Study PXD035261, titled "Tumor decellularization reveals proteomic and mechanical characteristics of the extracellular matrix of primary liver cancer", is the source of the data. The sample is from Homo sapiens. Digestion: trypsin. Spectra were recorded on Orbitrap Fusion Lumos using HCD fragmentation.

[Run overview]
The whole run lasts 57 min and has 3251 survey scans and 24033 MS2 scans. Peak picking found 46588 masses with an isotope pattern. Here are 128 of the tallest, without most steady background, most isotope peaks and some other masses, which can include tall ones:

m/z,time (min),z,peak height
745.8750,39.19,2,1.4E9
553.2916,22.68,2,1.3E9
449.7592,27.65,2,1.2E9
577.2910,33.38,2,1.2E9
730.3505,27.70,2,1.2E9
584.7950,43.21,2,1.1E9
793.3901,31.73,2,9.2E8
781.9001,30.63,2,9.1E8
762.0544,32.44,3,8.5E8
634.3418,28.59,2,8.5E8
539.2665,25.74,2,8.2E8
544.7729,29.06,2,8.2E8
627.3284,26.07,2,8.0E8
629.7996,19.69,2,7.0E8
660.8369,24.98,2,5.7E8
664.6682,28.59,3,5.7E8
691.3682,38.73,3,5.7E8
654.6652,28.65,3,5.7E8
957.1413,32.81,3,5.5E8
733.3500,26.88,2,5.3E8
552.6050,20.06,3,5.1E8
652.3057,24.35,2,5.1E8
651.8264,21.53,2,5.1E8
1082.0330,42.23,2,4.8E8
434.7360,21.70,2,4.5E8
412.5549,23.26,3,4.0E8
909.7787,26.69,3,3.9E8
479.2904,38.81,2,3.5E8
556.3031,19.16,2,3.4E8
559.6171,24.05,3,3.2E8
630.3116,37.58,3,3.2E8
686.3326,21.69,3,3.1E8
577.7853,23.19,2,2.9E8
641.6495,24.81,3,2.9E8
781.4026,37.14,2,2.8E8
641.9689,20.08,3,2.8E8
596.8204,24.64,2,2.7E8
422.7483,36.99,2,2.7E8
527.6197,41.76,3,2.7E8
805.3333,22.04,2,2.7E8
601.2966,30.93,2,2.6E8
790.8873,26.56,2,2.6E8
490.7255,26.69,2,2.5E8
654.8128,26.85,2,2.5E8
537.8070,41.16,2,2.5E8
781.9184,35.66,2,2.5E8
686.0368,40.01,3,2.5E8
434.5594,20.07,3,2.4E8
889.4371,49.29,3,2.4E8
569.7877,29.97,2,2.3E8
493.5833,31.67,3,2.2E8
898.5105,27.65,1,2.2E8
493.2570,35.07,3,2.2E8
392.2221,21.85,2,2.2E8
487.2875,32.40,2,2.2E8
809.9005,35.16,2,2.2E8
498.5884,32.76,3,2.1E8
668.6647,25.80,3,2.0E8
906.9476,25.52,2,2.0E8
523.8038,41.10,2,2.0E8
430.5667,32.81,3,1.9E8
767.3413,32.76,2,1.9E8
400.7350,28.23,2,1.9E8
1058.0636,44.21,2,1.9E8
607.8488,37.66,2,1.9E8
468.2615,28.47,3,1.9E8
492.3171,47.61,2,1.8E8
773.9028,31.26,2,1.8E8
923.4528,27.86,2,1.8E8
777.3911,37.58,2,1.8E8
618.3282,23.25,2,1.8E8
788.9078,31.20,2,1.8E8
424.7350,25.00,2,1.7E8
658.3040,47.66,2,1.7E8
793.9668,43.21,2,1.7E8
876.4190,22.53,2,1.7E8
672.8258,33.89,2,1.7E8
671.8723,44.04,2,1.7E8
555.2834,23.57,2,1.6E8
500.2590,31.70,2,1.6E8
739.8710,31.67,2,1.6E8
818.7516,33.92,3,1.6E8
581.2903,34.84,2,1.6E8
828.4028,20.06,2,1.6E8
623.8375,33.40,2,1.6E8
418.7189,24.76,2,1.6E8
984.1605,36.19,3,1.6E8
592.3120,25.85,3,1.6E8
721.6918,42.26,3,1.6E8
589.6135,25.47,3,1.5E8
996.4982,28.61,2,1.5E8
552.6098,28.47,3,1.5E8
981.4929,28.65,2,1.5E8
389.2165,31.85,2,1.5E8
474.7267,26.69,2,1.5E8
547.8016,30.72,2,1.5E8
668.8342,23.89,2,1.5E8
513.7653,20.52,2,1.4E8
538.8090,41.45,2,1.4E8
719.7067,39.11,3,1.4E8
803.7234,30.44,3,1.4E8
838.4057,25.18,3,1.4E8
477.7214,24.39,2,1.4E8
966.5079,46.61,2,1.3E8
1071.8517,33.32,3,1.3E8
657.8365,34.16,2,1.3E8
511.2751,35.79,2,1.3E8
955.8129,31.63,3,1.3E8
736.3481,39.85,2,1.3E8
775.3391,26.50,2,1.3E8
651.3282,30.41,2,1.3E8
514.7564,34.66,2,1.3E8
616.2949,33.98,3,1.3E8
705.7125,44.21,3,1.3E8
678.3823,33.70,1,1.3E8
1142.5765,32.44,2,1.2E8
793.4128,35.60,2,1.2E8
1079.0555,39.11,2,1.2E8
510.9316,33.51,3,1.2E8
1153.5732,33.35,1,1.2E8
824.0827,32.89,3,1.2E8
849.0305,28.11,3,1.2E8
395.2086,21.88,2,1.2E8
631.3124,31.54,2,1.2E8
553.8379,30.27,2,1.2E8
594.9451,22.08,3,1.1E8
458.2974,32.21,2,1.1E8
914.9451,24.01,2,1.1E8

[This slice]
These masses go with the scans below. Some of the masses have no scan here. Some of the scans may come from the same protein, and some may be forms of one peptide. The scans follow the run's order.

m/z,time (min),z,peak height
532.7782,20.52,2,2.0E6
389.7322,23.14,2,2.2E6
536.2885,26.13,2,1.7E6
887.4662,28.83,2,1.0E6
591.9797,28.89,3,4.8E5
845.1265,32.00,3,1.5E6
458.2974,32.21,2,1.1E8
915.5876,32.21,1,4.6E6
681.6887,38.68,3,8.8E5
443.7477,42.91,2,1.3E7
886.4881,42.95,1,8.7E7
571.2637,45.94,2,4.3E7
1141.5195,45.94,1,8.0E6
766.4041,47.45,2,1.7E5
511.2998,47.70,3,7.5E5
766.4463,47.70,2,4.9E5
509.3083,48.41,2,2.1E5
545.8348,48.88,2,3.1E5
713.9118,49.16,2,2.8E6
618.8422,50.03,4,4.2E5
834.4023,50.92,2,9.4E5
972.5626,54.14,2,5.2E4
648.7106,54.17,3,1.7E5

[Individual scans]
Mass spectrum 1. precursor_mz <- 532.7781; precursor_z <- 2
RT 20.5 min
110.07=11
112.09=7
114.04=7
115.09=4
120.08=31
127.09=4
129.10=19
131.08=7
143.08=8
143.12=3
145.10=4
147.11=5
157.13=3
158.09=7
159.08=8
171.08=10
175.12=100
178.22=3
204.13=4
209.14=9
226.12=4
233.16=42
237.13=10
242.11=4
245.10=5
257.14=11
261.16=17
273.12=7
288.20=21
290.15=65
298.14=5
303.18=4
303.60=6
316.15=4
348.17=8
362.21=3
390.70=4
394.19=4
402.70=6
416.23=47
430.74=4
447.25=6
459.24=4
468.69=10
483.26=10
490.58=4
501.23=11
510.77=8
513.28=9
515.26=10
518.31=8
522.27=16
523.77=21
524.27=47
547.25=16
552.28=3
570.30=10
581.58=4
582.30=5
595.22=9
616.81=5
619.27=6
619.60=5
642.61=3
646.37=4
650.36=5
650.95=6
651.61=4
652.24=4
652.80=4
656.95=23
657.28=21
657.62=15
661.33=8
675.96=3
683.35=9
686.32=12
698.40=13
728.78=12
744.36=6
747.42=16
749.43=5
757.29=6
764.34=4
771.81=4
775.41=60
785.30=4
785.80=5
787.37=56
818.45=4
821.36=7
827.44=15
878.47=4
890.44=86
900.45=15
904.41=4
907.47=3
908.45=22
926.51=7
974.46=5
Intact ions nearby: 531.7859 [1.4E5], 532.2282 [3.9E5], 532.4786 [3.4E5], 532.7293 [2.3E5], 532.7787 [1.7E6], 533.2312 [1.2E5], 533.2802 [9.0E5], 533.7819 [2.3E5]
Interpreted peaks:
  175.12 y_1
  290.15 y_2
  547.25 y_4
  402.70 y_6++
  459.24 y_7++
  261.16 b_2
  362.21 b_3
  518.31 b_4
  646.37 b_5
  775.41 b_6
  890.44 b_7
  158.09 y_1-NH3
  273.12 y_2-NH3
  686.32 y_5-NH3
  787.37 y_6-NH3
  394.19 y_6-NH3++
  900.45 y_7-NH3
  233.16 a_2
  747.42 a_6
  523.77 precursor-H2O++
  524.27 precursor-NH3++
  515.26 int. TRQE
  112.09 imm. R-NH3
  120.08 imm. F
Peptide candidates:
1. FLTRQEDR (0.99)

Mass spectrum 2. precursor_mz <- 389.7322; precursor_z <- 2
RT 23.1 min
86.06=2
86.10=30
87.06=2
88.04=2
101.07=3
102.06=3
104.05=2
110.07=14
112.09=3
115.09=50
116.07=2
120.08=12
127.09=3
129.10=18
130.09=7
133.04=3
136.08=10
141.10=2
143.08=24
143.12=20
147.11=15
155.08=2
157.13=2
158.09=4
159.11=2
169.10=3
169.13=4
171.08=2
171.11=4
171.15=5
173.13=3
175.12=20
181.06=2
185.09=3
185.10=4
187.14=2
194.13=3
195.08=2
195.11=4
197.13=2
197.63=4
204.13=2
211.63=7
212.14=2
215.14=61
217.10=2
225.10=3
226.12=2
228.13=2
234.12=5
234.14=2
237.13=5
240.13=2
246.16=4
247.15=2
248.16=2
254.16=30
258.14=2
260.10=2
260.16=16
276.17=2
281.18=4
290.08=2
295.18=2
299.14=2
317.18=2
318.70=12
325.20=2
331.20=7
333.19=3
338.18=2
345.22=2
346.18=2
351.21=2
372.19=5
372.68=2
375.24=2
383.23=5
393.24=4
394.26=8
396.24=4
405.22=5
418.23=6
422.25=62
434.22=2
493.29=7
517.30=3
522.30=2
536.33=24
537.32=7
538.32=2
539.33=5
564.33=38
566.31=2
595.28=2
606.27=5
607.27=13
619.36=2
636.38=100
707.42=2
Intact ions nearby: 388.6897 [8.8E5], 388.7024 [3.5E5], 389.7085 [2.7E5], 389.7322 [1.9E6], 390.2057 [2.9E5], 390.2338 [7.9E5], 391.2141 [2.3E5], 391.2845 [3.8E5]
Interpreted peaks:
  215.14 y_2
  383.23 y_4
  539.33 y_5
  636.38 y_6
  318.70 y_6++
  707.42 y_7
  143.08 b_2
  240.13 b_3
  396.24 b_4
  493.29 b_5
  247.15 b_5++
  564.33 b_6
  197.13 y_2-H2O
  522.30 y_5-NH3
  619.36 y_6-NH3
  115.09 a_2
  212.14 a_3
  536.33 a_6
  325.20 int. APR
  351.21 int. PRP
  422.25 int. APRP
  112.09 imm. R-NH3
Peptide candidates:
1. AAPRPAPV (0.99)

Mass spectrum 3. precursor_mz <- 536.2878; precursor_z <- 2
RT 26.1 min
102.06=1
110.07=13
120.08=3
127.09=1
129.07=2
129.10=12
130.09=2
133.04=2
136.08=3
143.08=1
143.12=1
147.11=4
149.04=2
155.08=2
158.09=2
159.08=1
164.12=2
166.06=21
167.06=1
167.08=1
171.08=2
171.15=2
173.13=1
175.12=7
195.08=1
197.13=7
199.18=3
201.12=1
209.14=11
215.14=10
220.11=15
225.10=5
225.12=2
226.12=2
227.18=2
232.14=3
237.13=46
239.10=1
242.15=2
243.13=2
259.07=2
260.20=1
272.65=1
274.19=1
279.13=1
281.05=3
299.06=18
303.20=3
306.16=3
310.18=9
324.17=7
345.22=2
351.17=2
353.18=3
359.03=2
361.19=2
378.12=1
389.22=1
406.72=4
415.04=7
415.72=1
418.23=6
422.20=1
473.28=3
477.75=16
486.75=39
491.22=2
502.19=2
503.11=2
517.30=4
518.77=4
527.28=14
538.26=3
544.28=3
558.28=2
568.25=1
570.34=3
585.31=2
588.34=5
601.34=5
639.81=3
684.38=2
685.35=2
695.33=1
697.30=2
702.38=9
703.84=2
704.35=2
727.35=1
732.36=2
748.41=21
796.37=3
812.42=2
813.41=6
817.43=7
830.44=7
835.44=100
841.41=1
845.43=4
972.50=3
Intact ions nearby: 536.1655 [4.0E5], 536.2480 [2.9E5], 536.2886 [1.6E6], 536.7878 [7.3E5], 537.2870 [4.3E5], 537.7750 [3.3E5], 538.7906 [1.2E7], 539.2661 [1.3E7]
Interpreted peaks:
  175.12 y_1
  232.14 y_2
  345.22 y_3
  473.28 y_4
  601.34 y_5
  748.41 y_6
  835.44 y_7
  972.50 y_8
  486.75 y_8++
  237.13 b_2
  324.17 b_3
  727.35 b_6
  158.09 y_1-NH3
  817.43 y_7-H2O
  477.75 y_8-H2O++
  306.16 b_3-H2O
  209.14 a_2
  527.28 precursor-H2O++
  225.10 int. HS
  242.15 int. QL
  491.22 int. SFQQ
  110.07 imm. H
  120.08 imm. F
Peptide candidates:
1. VHSFQQLGR (0.99)

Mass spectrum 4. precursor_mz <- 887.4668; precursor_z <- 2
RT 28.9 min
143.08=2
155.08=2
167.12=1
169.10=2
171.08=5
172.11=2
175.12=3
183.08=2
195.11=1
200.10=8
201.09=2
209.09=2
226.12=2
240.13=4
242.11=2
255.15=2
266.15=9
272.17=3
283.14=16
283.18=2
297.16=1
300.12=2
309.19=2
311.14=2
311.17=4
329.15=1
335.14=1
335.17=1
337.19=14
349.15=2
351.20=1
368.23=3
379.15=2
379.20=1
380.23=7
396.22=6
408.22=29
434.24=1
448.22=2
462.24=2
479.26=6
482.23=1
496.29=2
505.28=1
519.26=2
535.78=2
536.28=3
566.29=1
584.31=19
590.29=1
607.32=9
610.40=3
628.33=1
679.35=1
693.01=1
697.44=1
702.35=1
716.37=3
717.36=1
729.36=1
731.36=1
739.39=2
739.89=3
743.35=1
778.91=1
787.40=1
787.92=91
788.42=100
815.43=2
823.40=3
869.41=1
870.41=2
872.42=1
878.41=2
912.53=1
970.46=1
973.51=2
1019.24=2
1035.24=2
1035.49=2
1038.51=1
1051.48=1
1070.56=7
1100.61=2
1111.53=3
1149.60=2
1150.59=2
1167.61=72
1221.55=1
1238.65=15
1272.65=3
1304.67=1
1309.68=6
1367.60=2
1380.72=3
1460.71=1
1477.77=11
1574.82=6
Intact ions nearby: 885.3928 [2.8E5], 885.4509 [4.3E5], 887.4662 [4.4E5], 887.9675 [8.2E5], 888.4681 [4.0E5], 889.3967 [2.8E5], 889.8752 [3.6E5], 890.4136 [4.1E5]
Interpreted peaks:
  175.12 y_1
  272.17 y_2
  716.37 y_8
  815.43 y_9
  973.51 y_11
  1070.56 y_12
  535.78 y_12++
  1167.61 y_13
  584.31 y_13++
  1238.65 y_14
  1309.68 y_15
  1380.72 y_16
  1477.77 y_17
  739.39 y_17++
  1574.82 y_18
  787.92 y_18++
  200.10 b_2
  297.16 b_3
  536.28 b_6
  607.32 b_7
  255.15 y_2-NH3
  1149.60 y_13-H2O
  1150.59 y_13-NH3
  778.91 y_18-H2O++
  183.08 b_2-NH3
  448.22 b_5-NH3
  519.26 b_6-NH3
  590.29 b_7-NH3
  172.11 a_2
  143.08 int. AA
  167.12 int. PP-CO
  169.10 int. PA
  195.11 int. PP
  226.12 int. QP
  240.13 int. PAA
  266.15 int. PPA
  311.17 int. PAAA
  337.19 int. PPAA
  408.22 int. PPAAA
  505.28 int. PPAAAP
  739.89 y_17++ isotope
  788.42 y_18++ isotope
Peptide candidates:
1. AQPPAAAPPSAVGSSAAAPR (0.99)

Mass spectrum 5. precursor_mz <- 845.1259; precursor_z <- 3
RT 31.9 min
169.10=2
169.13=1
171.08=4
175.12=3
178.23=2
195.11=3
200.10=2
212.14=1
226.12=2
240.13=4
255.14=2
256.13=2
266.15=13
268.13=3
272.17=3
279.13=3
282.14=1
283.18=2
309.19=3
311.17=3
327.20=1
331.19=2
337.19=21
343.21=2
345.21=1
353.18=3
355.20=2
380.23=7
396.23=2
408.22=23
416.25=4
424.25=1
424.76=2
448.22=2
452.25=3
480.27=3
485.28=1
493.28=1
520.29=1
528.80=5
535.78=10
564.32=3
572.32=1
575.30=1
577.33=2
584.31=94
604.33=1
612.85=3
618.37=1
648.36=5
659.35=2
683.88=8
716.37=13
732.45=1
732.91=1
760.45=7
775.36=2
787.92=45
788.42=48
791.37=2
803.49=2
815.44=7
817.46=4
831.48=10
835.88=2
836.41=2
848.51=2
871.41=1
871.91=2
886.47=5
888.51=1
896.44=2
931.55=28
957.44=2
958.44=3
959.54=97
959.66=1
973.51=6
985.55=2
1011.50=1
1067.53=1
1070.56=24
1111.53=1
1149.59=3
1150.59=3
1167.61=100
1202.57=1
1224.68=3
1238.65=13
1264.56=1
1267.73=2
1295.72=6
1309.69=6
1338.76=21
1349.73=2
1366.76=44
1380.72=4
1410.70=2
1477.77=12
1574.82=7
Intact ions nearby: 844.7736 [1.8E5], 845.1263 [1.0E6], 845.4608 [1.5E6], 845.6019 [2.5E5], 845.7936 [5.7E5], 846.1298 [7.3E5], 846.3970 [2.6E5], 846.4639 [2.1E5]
Against scan 4, this peptide measures about 759.44 Da heavier. The peaks in common include scan 4's y_13, y_13++, y_14, y_15, y_16, y_17, y_18 and y_18++. Shifted by that mass: scan 4's b_2 to 959.54 (b_10 here), b_6 to 1295.72 (b_14 here), b_7 to 1366.76 (b_15 here).
Interpreted peaks:
  175.12 y_1
  272.17 y_2
  343.21 y_3
  485.28 y_5
  572.32 y_6
  659.35 y_7
  716.37 y_8
  815.44 y_9
  408.22 y_9++
  886.47 y_10
  973.51 y_11
  1070.56 y_12
  535.78 y_12++
  1167.61 y_13
  584.31 y_13++
  1238.65 y_14
  1309.69 y_15
  1380.72 y_16
  1477.77 y_17
  1574.82 y_18
  787.92 y_18++
  240.13 b_3
  493.28 b_5
  564.32 b_6
  331.19 b_7++
  760.45 b_8
  831.48 b_9
  416.25 b_9++
  959.54 b_10
  480.27 b_10++
  528.80 b_11++
  577.33 b_12++
  1224.68 b_13
  612.85 b_13++
  1295.72 b_14
  648.36 b_14++
  1366.76 b_15
  683.88 b_15++
  255.14 y_2-NH3
  1149.59 y_13-H2O
  1150.59 y_13-NH3
  575.30 y_13-H2O++
  520.29 b_11-NH3++
  604.33 b_13-NH3++
  1349.73 b_15-NH3
  212.14 a_3
  732.45 a_8
  803.49 a_9
  931.55 a_10
  1267.73 a_14
  1338.76 a_15
  169.10 int. AP
  195.11 int. PP
  200.10 int. AQ
  226.12 int. QP
  256.13 int. PSA
  266.15 int. PAP
  282.14 int. PPS
  311.17 int. PAAA
  337.19 int. PPAA
  353.18 int. APPS
  355.20 int. PSAV
  452.25 int. PPSAV
  618.37 int. PRPAPV
  788.42 y_18++ isotope
Peptide candidates:
1. AAPRPAPVAQPPAAAPPSAVGSSAAAPR (0.99)

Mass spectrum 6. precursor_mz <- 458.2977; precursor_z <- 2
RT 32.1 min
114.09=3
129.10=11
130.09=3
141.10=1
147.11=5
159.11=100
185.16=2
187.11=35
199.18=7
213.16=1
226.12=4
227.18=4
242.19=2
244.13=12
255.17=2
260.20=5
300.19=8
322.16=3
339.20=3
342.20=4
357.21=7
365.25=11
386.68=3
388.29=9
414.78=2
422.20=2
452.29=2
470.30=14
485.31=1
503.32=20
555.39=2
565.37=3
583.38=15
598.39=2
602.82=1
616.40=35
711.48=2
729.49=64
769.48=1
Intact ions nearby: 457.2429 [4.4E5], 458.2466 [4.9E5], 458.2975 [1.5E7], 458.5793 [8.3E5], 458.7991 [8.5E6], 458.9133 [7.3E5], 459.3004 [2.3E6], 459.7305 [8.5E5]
Interpreted peaks:
  147.11 y_1
  260.20 y_2
  388.29 y_3
  503.32 y_4
  616.40 y_5
  729.49 y_6
  365.25 y_6++
  414.78 y_7++
  187.11 b_2
  300.19 b_3
  769.48 b_7
  129.10 y_1-H2O
  130.09 y_1-NH3
  242.19 y_2-H2O
  485.31 y_4-H2O
  598.39 y_5-H2O
  711.48 y_6-H2O
  159.11 a_2
  185.16 int. VL-CO
  199.18 int. LL-CO
  213.16 int. VL
  227.18 int. LL
  244.13 int. DK
  342.20 int. LLD
  357.21 int. LDK
  470.30 int. LLDK
Peptide candidates:
1. SVLLDKIK (0.99)

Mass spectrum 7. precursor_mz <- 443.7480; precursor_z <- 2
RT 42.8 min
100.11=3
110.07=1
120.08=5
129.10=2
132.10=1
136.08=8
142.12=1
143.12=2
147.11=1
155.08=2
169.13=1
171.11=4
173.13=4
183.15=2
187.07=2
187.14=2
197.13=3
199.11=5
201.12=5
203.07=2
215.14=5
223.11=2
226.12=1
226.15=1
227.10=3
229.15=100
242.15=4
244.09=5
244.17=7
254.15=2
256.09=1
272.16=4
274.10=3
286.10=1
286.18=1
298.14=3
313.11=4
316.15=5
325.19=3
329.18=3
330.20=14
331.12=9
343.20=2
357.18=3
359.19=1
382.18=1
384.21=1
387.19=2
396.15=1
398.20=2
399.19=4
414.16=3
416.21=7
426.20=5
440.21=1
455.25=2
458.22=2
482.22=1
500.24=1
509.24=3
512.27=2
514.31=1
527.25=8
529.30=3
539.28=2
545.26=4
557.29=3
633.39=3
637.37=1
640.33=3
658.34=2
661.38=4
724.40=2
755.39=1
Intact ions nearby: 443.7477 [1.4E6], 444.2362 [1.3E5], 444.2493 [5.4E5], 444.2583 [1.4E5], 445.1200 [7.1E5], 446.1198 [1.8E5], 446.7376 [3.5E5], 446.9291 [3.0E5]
Interpreted peaks:
  132.10 y_1
  229.15 y_2
  330.20 y_3
  201.12 b_2
  316.15 b_3
  387.19 b_4
  557.29 b_6
  658.34 b_7
  755.39 b_8
  298.14 b_3-H2O
  426.20 b_5-H2O
  539.28 b_6-H2O
  640.33 b_7-H2O
  173.13 a_2
  359.19 a_4
  529.30 a_6
  143.12 int. GI-CO
  171.11 int. GI
  187.07 int. DA
  187.14 int. IT-CO
  197.13 int. IT-H2O
  199.11 int. TP
  203.07 int. SD
  215.14 int. IT
  242.15 int. AGI
  244.09 int. DAG
  254.15 int. GIT-H2O
  256.09 int. SDA-H2O
  272.16 int. GIT
  274.10 int. SDA
  331.12 int. SDAG
  343.20 int. AGIT
  357.18 int. DAGI
Peptide candidates:
1. LSDAGITPL (0.99)

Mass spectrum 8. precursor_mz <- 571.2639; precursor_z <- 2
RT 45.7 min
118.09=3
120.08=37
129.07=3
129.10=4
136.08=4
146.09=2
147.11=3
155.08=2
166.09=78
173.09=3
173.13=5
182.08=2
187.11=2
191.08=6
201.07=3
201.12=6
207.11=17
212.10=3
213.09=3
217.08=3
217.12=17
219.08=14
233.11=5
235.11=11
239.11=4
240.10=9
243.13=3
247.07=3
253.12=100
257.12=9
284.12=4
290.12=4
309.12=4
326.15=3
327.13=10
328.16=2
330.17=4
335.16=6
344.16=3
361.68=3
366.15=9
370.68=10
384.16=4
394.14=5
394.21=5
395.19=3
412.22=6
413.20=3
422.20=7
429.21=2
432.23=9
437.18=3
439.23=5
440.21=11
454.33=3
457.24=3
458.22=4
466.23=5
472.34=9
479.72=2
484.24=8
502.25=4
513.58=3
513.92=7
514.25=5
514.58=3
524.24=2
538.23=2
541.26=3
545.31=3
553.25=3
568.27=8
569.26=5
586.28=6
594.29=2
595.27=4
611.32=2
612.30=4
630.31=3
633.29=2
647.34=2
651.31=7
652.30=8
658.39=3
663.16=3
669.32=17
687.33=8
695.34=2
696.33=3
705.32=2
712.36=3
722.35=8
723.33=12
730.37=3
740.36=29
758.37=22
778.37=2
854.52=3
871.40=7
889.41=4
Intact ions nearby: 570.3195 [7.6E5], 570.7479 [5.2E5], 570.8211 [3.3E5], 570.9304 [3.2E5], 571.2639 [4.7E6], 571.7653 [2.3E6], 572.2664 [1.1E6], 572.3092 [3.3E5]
Interpreted peaks:
  166.09 y_1
  253.12 y_2
  384.16 y_3
  257.12 b_2
  344.16 b_3
  586.28 b_5
  687.33 b_6
  758.37 b_7
  889.41 b_8
  235.11 y_2-H2O
  366.15 y_3-H2O
  437.18 y_4-H2O
  538.23 y_5-H2O
  239.11 b_2-H2O
  240.10 b_2-NH3
  326.15 b_3-H2O
  327.13 b_3-NH3
  439.23 b_4-H2O
  440.21 b_4-NH3
  568.27 b_5-H2O
  569.26 b_5-NH3
  669.32 b_6-H2O
  740.36 b_7-H2O
  871.40 b_8-H2O
  730.37 a_7
  155.08 int. TA-H2O
  173.09 int. TA
  173.13 int. SL-CO
  191.08 int. MS-CO
  201.07 int. MS-H2O
  201.12 int. SL
  219.08 int. MS
  243.13 int. LE
  290.12 int. AMS
  330.17 int. SLE
  458.22 int. QSLE
  120.08 imm. F
Peptide candidates:
1. QQSLETAMSF (0.99)

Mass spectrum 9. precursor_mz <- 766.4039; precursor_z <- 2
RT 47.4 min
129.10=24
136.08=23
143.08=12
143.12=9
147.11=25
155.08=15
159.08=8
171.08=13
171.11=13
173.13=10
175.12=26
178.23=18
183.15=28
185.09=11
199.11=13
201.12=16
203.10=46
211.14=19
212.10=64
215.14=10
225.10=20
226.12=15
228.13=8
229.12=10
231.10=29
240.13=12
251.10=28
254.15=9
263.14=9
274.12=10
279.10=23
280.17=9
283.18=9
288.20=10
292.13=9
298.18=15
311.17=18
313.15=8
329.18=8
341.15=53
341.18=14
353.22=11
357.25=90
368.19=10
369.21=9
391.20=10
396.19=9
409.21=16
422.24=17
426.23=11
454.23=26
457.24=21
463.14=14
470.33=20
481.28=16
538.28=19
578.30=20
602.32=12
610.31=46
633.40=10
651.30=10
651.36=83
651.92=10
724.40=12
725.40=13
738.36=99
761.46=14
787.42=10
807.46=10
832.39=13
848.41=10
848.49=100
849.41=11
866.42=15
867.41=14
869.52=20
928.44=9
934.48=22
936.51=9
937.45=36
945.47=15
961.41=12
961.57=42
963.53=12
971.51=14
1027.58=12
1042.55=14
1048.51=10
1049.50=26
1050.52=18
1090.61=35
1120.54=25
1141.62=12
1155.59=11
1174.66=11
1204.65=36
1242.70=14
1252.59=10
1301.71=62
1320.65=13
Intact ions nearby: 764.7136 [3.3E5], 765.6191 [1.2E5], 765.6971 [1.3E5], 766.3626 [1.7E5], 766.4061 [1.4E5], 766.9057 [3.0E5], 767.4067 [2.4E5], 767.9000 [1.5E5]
Interpreted peaks:
  147.11 y_1
  357.25 y_3
  470.33 y_4
  633.40 y_5
  761.46 y_6
  848.49 y_7
  961.57 y_8
  1090.61 y_9
  1204.65 y_10
  1301.71 y_11
  651.36 y_11++
  231.10 b_2
  129.10 y_1-H2O
  203.10 a_2
  311.17 int. ISQ-H2O
  329.18 int. ISQ
  341.15 int. EPN
  454.23 int. PNEI
  136.08 imm. Y
Peptide candidates:
1. TEPNEISQYLPIK (0.99)

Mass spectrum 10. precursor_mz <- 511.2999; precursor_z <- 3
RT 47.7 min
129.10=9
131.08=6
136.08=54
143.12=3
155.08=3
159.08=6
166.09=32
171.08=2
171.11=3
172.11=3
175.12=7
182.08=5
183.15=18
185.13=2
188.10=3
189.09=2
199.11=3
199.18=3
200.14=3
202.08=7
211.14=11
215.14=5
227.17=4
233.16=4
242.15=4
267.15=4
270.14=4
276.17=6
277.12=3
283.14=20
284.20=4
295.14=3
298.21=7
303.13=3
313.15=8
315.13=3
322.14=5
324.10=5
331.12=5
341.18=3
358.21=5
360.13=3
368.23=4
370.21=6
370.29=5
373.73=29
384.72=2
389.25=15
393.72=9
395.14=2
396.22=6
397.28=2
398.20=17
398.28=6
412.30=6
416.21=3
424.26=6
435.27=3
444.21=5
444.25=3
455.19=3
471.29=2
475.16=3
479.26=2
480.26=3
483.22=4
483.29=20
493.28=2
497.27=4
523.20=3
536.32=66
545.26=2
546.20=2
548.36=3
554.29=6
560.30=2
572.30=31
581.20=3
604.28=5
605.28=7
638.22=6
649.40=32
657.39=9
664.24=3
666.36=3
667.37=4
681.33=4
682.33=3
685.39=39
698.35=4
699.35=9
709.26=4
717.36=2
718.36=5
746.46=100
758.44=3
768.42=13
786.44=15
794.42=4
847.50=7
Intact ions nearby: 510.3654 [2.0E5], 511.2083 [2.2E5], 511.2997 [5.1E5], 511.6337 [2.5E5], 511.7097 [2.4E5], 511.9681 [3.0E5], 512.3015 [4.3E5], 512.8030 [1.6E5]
Interpreted peaks:
  175.12 y_1
  276.17 y_2
  389.25 y_3
  536.32 y_4
  649.40 y_5
  746.46 y_6
  373.73 y_6++
  847.50 y_7
  424.26 y_7++
  444.25 b_4
  572.30 b_6
  685.39 b_7
  786.44 b_8
  393.72 b_8++
  497.27 b_5-H2O
  554.29 b_6-H2O
  667.37 b_7-H2O
  768.42 b_8-H2O
  384.72 b_8-H2O++
  657.39 a_7
  758.44 a_8
  143.12 int. GI-CO
  171.11 int. GI
  183.15 int. PL-CO
  199.11 int. TP
  211.14 int. PL
  215.14 int. IT
  242.15 int. AGI
  331.12 int. SDAG
  358.21 int. PLF
  471.29 int. PLFL
Peptide candidates:
1. KLSDAGITPLFLTR (0.99)

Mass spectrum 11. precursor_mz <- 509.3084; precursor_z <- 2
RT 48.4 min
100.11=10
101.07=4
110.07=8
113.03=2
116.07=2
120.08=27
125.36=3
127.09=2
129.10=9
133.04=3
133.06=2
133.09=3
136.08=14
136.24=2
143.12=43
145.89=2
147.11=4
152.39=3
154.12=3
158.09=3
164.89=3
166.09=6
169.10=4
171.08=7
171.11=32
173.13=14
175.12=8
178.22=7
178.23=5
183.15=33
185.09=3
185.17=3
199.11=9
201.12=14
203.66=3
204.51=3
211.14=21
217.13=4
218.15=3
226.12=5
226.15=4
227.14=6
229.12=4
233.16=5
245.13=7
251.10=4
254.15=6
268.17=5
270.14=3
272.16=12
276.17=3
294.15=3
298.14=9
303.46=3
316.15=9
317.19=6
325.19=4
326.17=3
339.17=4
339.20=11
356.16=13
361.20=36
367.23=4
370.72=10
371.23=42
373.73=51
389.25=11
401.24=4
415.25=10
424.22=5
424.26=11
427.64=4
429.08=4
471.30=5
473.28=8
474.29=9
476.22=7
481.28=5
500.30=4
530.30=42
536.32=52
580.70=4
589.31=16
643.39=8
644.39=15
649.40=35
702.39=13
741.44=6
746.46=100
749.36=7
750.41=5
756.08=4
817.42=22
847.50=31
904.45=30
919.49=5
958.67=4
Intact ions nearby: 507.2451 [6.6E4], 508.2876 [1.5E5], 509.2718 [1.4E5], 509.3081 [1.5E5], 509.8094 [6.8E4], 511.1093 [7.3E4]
Against scan 10, the neutral mass is about 514.28 Da lighter. Shared peaks include scan 10's y_2, y_3, y_4, y_5, y_6, y_6++, y_7 and y_7++. Shifted by that mass: that scan's b_7 to 171.11 (b_2 here), b_8 to 272.16 (b_3 here).
Interpreted peaks:
  175.12 y_1
  276.17 y_2
  389.25 y_3
  536.32 y_4
  649.40 y_5
  746.46 y_6
  373.73 y_6++
  847.50 y_7
  424.26 y_7++
  171.11 b_2
  272.16 b_3
  158.09 y_1-NH3
  415.25 y_7-H2O++
  254.15 b_3-H2O
  143.12 a_2
  500.30 precursor-H2O++
  183.15 int. PL-CO
  199.11 int. TP
  211.14 int. PL
  471.30 int. PLFL
  120.08 imm. F
Peptide candidates:
1. GITPLFLTR (0.99)

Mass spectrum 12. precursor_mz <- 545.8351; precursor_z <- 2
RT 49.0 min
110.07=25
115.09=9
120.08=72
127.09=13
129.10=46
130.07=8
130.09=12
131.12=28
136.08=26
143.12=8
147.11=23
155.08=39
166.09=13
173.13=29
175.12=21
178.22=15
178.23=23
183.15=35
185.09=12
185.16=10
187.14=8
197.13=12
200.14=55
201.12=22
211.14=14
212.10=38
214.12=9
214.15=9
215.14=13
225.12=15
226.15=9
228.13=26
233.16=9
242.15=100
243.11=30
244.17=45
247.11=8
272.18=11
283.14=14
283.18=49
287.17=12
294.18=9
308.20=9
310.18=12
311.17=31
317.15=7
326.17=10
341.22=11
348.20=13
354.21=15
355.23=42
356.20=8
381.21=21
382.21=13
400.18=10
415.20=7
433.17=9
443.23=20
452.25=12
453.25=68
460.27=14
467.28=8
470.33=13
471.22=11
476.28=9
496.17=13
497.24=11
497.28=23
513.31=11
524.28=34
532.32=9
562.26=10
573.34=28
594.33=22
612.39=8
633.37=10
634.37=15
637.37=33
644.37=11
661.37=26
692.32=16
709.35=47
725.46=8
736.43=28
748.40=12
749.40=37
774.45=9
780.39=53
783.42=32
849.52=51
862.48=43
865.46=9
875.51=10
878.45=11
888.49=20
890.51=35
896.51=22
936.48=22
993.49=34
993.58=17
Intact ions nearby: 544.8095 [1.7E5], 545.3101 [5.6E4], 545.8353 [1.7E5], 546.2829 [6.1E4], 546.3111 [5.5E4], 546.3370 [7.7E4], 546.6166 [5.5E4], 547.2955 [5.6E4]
Interpreted peaks:
  243.11 y_2
  453.25 y_4
  524.28 y_5
  637.37 y_6
  736.43 y_7
  849.52 y_8
  242.15 b_2
  355.23 b_3
  225.12 b_2-NH3
  214.15 a_2
  341.22 int. QLV
  348.20 int. PLH
  110.07 imm. H
Peptide candidates:
1. LQLVLAPLHS (0.99)

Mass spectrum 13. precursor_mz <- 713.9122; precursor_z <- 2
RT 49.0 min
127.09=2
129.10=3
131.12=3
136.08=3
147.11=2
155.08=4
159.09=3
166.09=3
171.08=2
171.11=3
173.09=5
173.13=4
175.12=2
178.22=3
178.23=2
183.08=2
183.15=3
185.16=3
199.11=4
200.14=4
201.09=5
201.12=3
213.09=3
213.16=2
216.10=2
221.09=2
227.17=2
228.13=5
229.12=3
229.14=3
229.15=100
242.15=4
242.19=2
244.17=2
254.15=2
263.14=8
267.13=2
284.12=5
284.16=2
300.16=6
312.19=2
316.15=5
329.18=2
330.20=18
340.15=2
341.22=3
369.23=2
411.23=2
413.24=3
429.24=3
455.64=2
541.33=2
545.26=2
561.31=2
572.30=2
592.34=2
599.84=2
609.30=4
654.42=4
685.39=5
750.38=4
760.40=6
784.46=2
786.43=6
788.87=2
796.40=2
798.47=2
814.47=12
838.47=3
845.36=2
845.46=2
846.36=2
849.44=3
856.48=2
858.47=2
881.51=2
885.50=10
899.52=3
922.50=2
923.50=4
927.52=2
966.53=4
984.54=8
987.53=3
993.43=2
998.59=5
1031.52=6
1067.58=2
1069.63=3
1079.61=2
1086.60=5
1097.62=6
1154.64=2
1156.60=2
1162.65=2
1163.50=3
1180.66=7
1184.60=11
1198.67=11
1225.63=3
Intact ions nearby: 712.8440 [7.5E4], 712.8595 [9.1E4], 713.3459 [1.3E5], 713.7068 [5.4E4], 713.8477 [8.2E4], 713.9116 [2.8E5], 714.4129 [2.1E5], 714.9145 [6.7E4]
Relative to scan 7, this peptide measures about 540.33 Da heavier. Shared peaks include scan 7's y_2 and y_3. Moved by the same mass: scan 7's b_3 to 856.48 (b_8 here), b_4 to 927.52 (b_9 here), b_6 to 1097.62 (b_11 here), b_7 to 1198.67 (b_12 here).
Interpreted peaks:
  229.15 y_2
  330.20 y_3
  201.09 b_2
  300.16 b_3
  413.24 b_4
  541.33 b_5
  654.42 b_6
  856.48 b_8
  927.52 b_9
  984.54 b_10
  1097.62 b_11
  1198.67 b_12
  599.84 b_12++
  312.19 y_3-H2O
  183.08 b_2-H2O
  838.47 b_8-H2O
  966.53 b_10-H2O
  1079.61 b_11-H2O
  1180.66 b_12-H2O
  173.09 a_2
  899.52 a_9
  1069.63 a_11
  171.11 int. AV
  173.13 int. LS-CO
  185.16 int. VL-CO
  199.11 int. TP
  201.12 int. LS
  213.16 int. VL
  242.15 int. AGI
  242.19 int. LK
  316.15 int. LSD
Peptide candidates:
1. EAVLKLSDAGITPL (0.99)

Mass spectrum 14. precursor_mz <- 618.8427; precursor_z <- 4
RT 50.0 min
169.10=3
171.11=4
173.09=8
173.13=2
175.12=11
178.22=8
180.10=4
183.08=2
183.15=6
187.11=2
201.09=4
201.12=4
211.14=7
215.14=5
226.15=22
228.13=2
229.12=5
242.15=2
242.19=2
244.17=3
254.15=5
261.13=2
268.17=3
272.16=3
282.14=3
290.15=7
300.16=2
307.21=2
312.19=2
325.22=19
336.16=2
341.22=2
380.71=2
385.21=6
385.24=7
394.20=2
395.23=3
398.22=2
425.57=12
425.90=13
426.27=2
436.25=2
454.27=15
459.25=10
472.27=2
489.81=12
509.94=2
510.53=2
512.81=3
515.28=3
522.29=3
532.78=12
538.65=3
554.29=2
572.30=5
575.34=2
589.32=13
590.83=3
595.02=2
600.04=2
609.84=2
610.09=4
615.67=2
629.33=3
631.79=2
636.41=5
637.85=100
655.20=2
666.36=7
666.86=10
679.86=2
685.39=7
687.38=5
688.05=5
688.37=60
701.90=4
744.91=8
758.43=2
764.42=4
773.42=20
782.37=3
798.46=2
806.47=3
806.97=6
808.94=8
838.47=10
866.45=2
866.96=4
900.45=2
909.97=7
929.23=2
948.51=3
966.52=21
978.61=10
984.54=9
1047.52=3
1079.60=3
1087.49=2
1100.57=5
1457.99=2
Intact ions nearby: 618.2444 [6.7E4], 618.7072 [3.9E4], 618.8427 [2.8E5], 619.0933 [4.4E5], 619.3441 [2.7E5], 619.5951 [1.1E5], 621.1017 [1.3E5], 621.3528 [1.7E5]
Relative to scan 13, this peptide measures about 1045.53 Da heavier. The peaks in common include scan 13's b_2, b_3 and b_10.
Interpreted peaks:
  175.12 y_1
  290.15 y_2
  459.25 y_7++
  532.78 y_8++
  589.32 y_9++
  637.85 y_10++
  425.57 y_10+++
  688.37 y_11++
  744.91 y_12++
  773.42 y_13++
  808.94 y_14++
  866.45 y_15++
  909.97 y_16++
  966.52 y_17++
  687.38 y_18+++
  201.09 b_2
  300.16 b_3
  984.54 b_10
  685.39 b_19+++
  900.45 y_7-NH3
  1047.52 y_8-NH3
  629.33 y_10-NH3++
  679.86 y_11-NH3++
  764.42 y_13-H2O++
  183.08 b_2-H2O
  282.14 b_3-H2O
  395.23 b_4-H2O
  636.41 b_6-H2O
  838.47 b_8-H2O
  1079.60 b_11-H2O
  590.83 b_12-H2O++
  173.09 a_2
  272.16 a_3
  171.11 int. AV
  173.13 int. LS-CO
  183.15 int. PL-CO
  201.12 int. LS
  211.14 int. PL
  215.14 int. IT
  242.15 int. AGI
  242.19 int. LK
  312.19 int. ITP
  425.90 y_10+++ isotope
  866.96 y_15++ isotope
Peptide candidates:
1. EAVLKLSDAGITPLFLTRQEDR (0.99)

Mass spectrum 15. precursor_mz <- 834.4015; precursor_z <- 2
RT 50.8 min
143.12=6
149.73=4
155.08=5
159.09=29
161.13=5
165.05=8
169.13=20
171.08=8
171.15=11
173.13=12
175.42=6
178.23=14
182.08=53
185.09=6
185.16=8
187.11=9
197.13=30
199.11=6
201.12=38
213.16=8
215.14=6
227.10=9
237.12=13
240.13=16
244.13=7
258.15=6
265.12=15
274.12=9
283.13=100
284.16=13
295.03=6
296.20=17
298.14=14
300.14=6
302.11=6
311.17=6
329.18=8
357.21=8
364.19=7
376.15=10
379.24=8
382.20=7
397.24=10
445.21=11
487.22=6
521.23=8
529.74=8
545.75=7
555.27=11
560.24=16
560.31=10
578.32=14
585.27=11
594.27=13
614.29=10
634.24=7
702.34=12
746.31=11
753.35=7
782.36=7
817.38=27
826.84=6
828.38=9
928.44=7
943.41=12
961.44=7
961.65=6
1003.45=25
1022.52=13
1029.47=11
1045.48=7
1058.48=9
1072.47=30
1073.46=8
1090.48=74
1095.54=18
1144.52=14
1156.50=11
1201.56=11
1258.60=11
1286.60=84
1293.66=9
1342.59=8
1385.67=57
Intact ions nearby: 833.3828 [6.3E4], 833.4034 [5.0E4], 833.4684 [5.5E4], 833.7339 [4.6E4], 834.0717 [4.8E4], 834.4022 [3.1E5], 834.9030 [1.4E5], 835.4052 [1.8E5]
Interpreted peaks:
  182.08 y_1
  283.13 y_2
  382.20 y_3
  578.32 y_5
  258.15 b_2
  555.27 b_5
  702.34 b_6
  817.38 b_7
  1003.45 b_8
  1090.48 b_9
  545.75 b_9++
  594.27 b_10++
  1286.60 b_11
  1385.67 b_12
  265.12 y_2-H2O
  364.19 y_3-H2O
  560.31 y_5-H2O
  240.13 b_2-H2O
  1072.47 b_9-H2O
  1073.46 b_9-NH3
  585.27 b_10-H2O++
  1258.60 a_11
  169.13 int. PV-CO
  173.13 int. VT-CO
  185.09 int. SP
  197.13 int. PV
  199.11 int. EP-CO
  201.12 int. VT
  227.10 int. EP
  274.12 int. WS
  284.16 int. SPV
  296.20 int. PVV
  298.14 int. PEA
  302.11 int. DW
  397.24 int. PVVT
  445.21 int. PEAF
  560.24 int. PEAFD
  746.31 int. PEAFDW
  159.09 imm. W
Peptide candidates:
1. KEPEAFDWSPVVTY (0.99)

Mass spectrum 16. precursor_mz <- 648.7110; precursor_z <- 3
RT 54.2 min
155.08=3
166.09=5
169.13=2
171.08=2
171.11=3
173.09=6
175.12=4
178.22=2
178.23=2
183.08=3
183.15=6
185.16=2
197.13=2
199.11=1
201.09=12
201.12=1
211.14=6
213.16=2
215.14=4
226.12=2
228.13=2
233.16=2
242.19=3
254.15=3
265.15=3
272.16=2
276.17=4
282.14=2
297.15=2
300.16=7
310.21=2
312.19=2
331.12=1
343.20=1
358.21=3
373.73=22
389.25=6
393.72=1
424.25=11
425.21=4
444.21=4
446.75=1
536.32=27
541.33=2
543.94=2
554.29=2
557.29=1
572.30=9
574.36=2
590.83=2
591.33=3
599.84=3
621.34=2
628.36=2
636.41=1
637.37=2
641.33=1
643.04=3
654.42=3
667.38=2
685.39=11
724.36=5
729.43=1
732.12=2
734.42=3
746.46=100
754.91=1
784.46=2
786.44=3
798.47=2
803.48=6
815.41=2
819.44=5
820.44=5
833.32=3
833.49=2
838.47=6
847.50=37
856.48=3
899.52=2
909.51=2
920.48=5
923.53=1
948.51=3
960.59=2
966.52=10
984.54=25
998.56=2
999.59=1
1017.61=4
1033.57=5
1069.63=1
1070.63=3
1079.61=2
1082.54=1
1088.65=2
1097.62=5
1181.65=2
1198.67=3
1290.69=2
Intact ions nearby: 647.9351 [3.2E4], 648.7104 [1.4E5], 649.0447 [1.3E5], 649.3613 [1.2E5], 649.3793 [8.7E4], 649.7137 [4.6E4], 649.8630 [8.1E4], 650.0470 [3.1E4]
Compared with scan 10, the neutral mass is about 412.23 Da heavier. The peaks in common include that scan's y_1, y_2, y_3, y_4, y_6, y_6++, y_7 and y_7++. Shifted by that mass, divided by the ion's charge: scan 10's b_4 to 856.48 (b_8 here), b_6 to 984.54 (b_10 here), b_7 to 1097.62 (b_11 here), b_8 to 1198.67 (b_12 here), b_8++ to 599.84 (b_12++ here).
Interpreted peaks:
  175.12 y_1
  276.17 y_2
  389.25 y_3
  536.32 y_4
  746.46 y_6
  373.73 y_6++
  847.50 y_7
  424.25 y_7++
  960.59 y_8
  1017.61 y_9
  1088.65 y_10
  1290.69 y_12
  201.09 b_2
  300.16 b_3
  541.33 b_5
  654.42 b_6
  856.48 b_8
  984.54 b_10
  1097.62 b_11
  1198.67 b_12
  599.84 b_12++
  729.43 y_6-NH3
  999.59 y_9-H2O
  1070.63 y_10-H2O
  899.52 y_17-NH3++
  183.08 b_2-H2O
  282.14 b_3-H2O
  636.41 b_6-H2O
  838.47 b_8-H2O
  909.51 b_9-H2O
  966.52 b_10-H2O
  1079.61 b_11-H2O
  1181.65 b_12-NH3
  590.83 b_12-H2O++
  173.09 a_2
  272.16 a_3
  1069.63 a_11
  643.04 precursor-NH3+++
  171.11 int. AV
  183.15 int. PL-CO
  185.16 int. VL-CO
  197.13 int. IT-H2O
  199.11 int. TP
  201.12 int. LS
  211.14 int. PL
  213.16 int. VL
  215.14 int. IT
  242.19 int. LK
  312.19 int. ITP
  331.12 int. SDAG
  343.20 int. AGIT
  358.21 int. PLF
  591.33 b_12-H2O++ isotope
Peptide candidates:
1. EAVLKLSDAGITPLFLTR (0.99)

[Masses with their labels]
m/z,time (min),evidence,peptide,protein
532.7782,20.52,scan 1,FLTRQEDR,COL6A3
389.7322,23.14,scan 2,AAPRPAPV,CHCHD2 (or a close relative)
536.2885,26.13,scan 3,VHSFQQLGR,EGFL7
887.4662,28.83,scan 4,AQPPAAAPPSAVGSSAAAPR,CHCHD2 (or a close relative)
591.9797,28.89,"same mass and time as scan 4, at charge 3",AQPPAAAPPSAVGSSAAAPR,CHCHD2 (or a close relative)
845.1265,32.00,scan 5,AAPRPAPVAQPPAAAPPSAVGSSAAAPR,CHCHD2 (or a close relative)
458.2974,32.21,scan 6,SVLLDKIK,COL6A3
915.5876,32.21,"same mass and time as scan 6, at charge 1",SVLLDKIK,COL6A3
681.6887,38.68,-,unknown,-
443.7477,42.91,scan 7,LSDAGITPL,COL6A3
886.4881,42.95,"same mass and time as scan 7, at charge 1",LSDAGITPL,COL6A3
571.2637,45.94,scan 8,QQSLETAMSF,COL6A3
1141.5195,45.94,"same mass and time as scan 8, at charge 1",QQSLETAMSF,COL6A3
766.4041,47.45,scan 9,TEPNEISQYLPIK,TIPRL
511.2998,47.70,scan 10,KLSDAGITPLFLTR,COL6A3
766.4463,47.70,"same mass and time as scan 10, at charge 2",KLSDAGITPLFLTR,COL6A3
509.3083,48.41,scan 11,GITPLFLTR,COL6A3
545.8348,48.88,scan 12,LQLVLAPLHS,EGFL7
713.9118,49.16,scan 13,EAVLKLSDAGITPL,COL6A3
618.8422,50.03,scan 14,EAVLKLSDAGITPLFLTRQEDR,COL6A3
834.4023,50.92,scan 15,KEPEAFDWSPVVTY,NNMT
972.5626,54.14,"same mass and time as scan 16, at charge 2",EAVLKLSDAGITPLFLTR,COL6A3
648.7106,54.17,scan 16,EAVLKLSDAGITPLFLTR,COL6A3

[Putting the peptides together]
- Scans 1, 6, 7, 8, 10, 11, 13, 14 and 16: 9 peptides of Collagen alpha-3(VI) chain (COL6A3, P12111). These scans cover residues 2467-2474, 2484-2493 and 2528-2549 of its 3177 residues.
- Scans 2, 4 and 5: 3 peptides of Coiled-coil-helix-coiled-coil-helix domain-containing protein 2 (CHCHD2, Q9Y6H1). These scans cover residues 24-51 of its 151 residues. Each could also come from a close relative.
- Scans 3 and 12: 2 peptides of Epidermal growth factor-like protein 7 (EGFL7, Q9UHF1). These scans cover residues 214-223 and 241-249 of its 273 residues.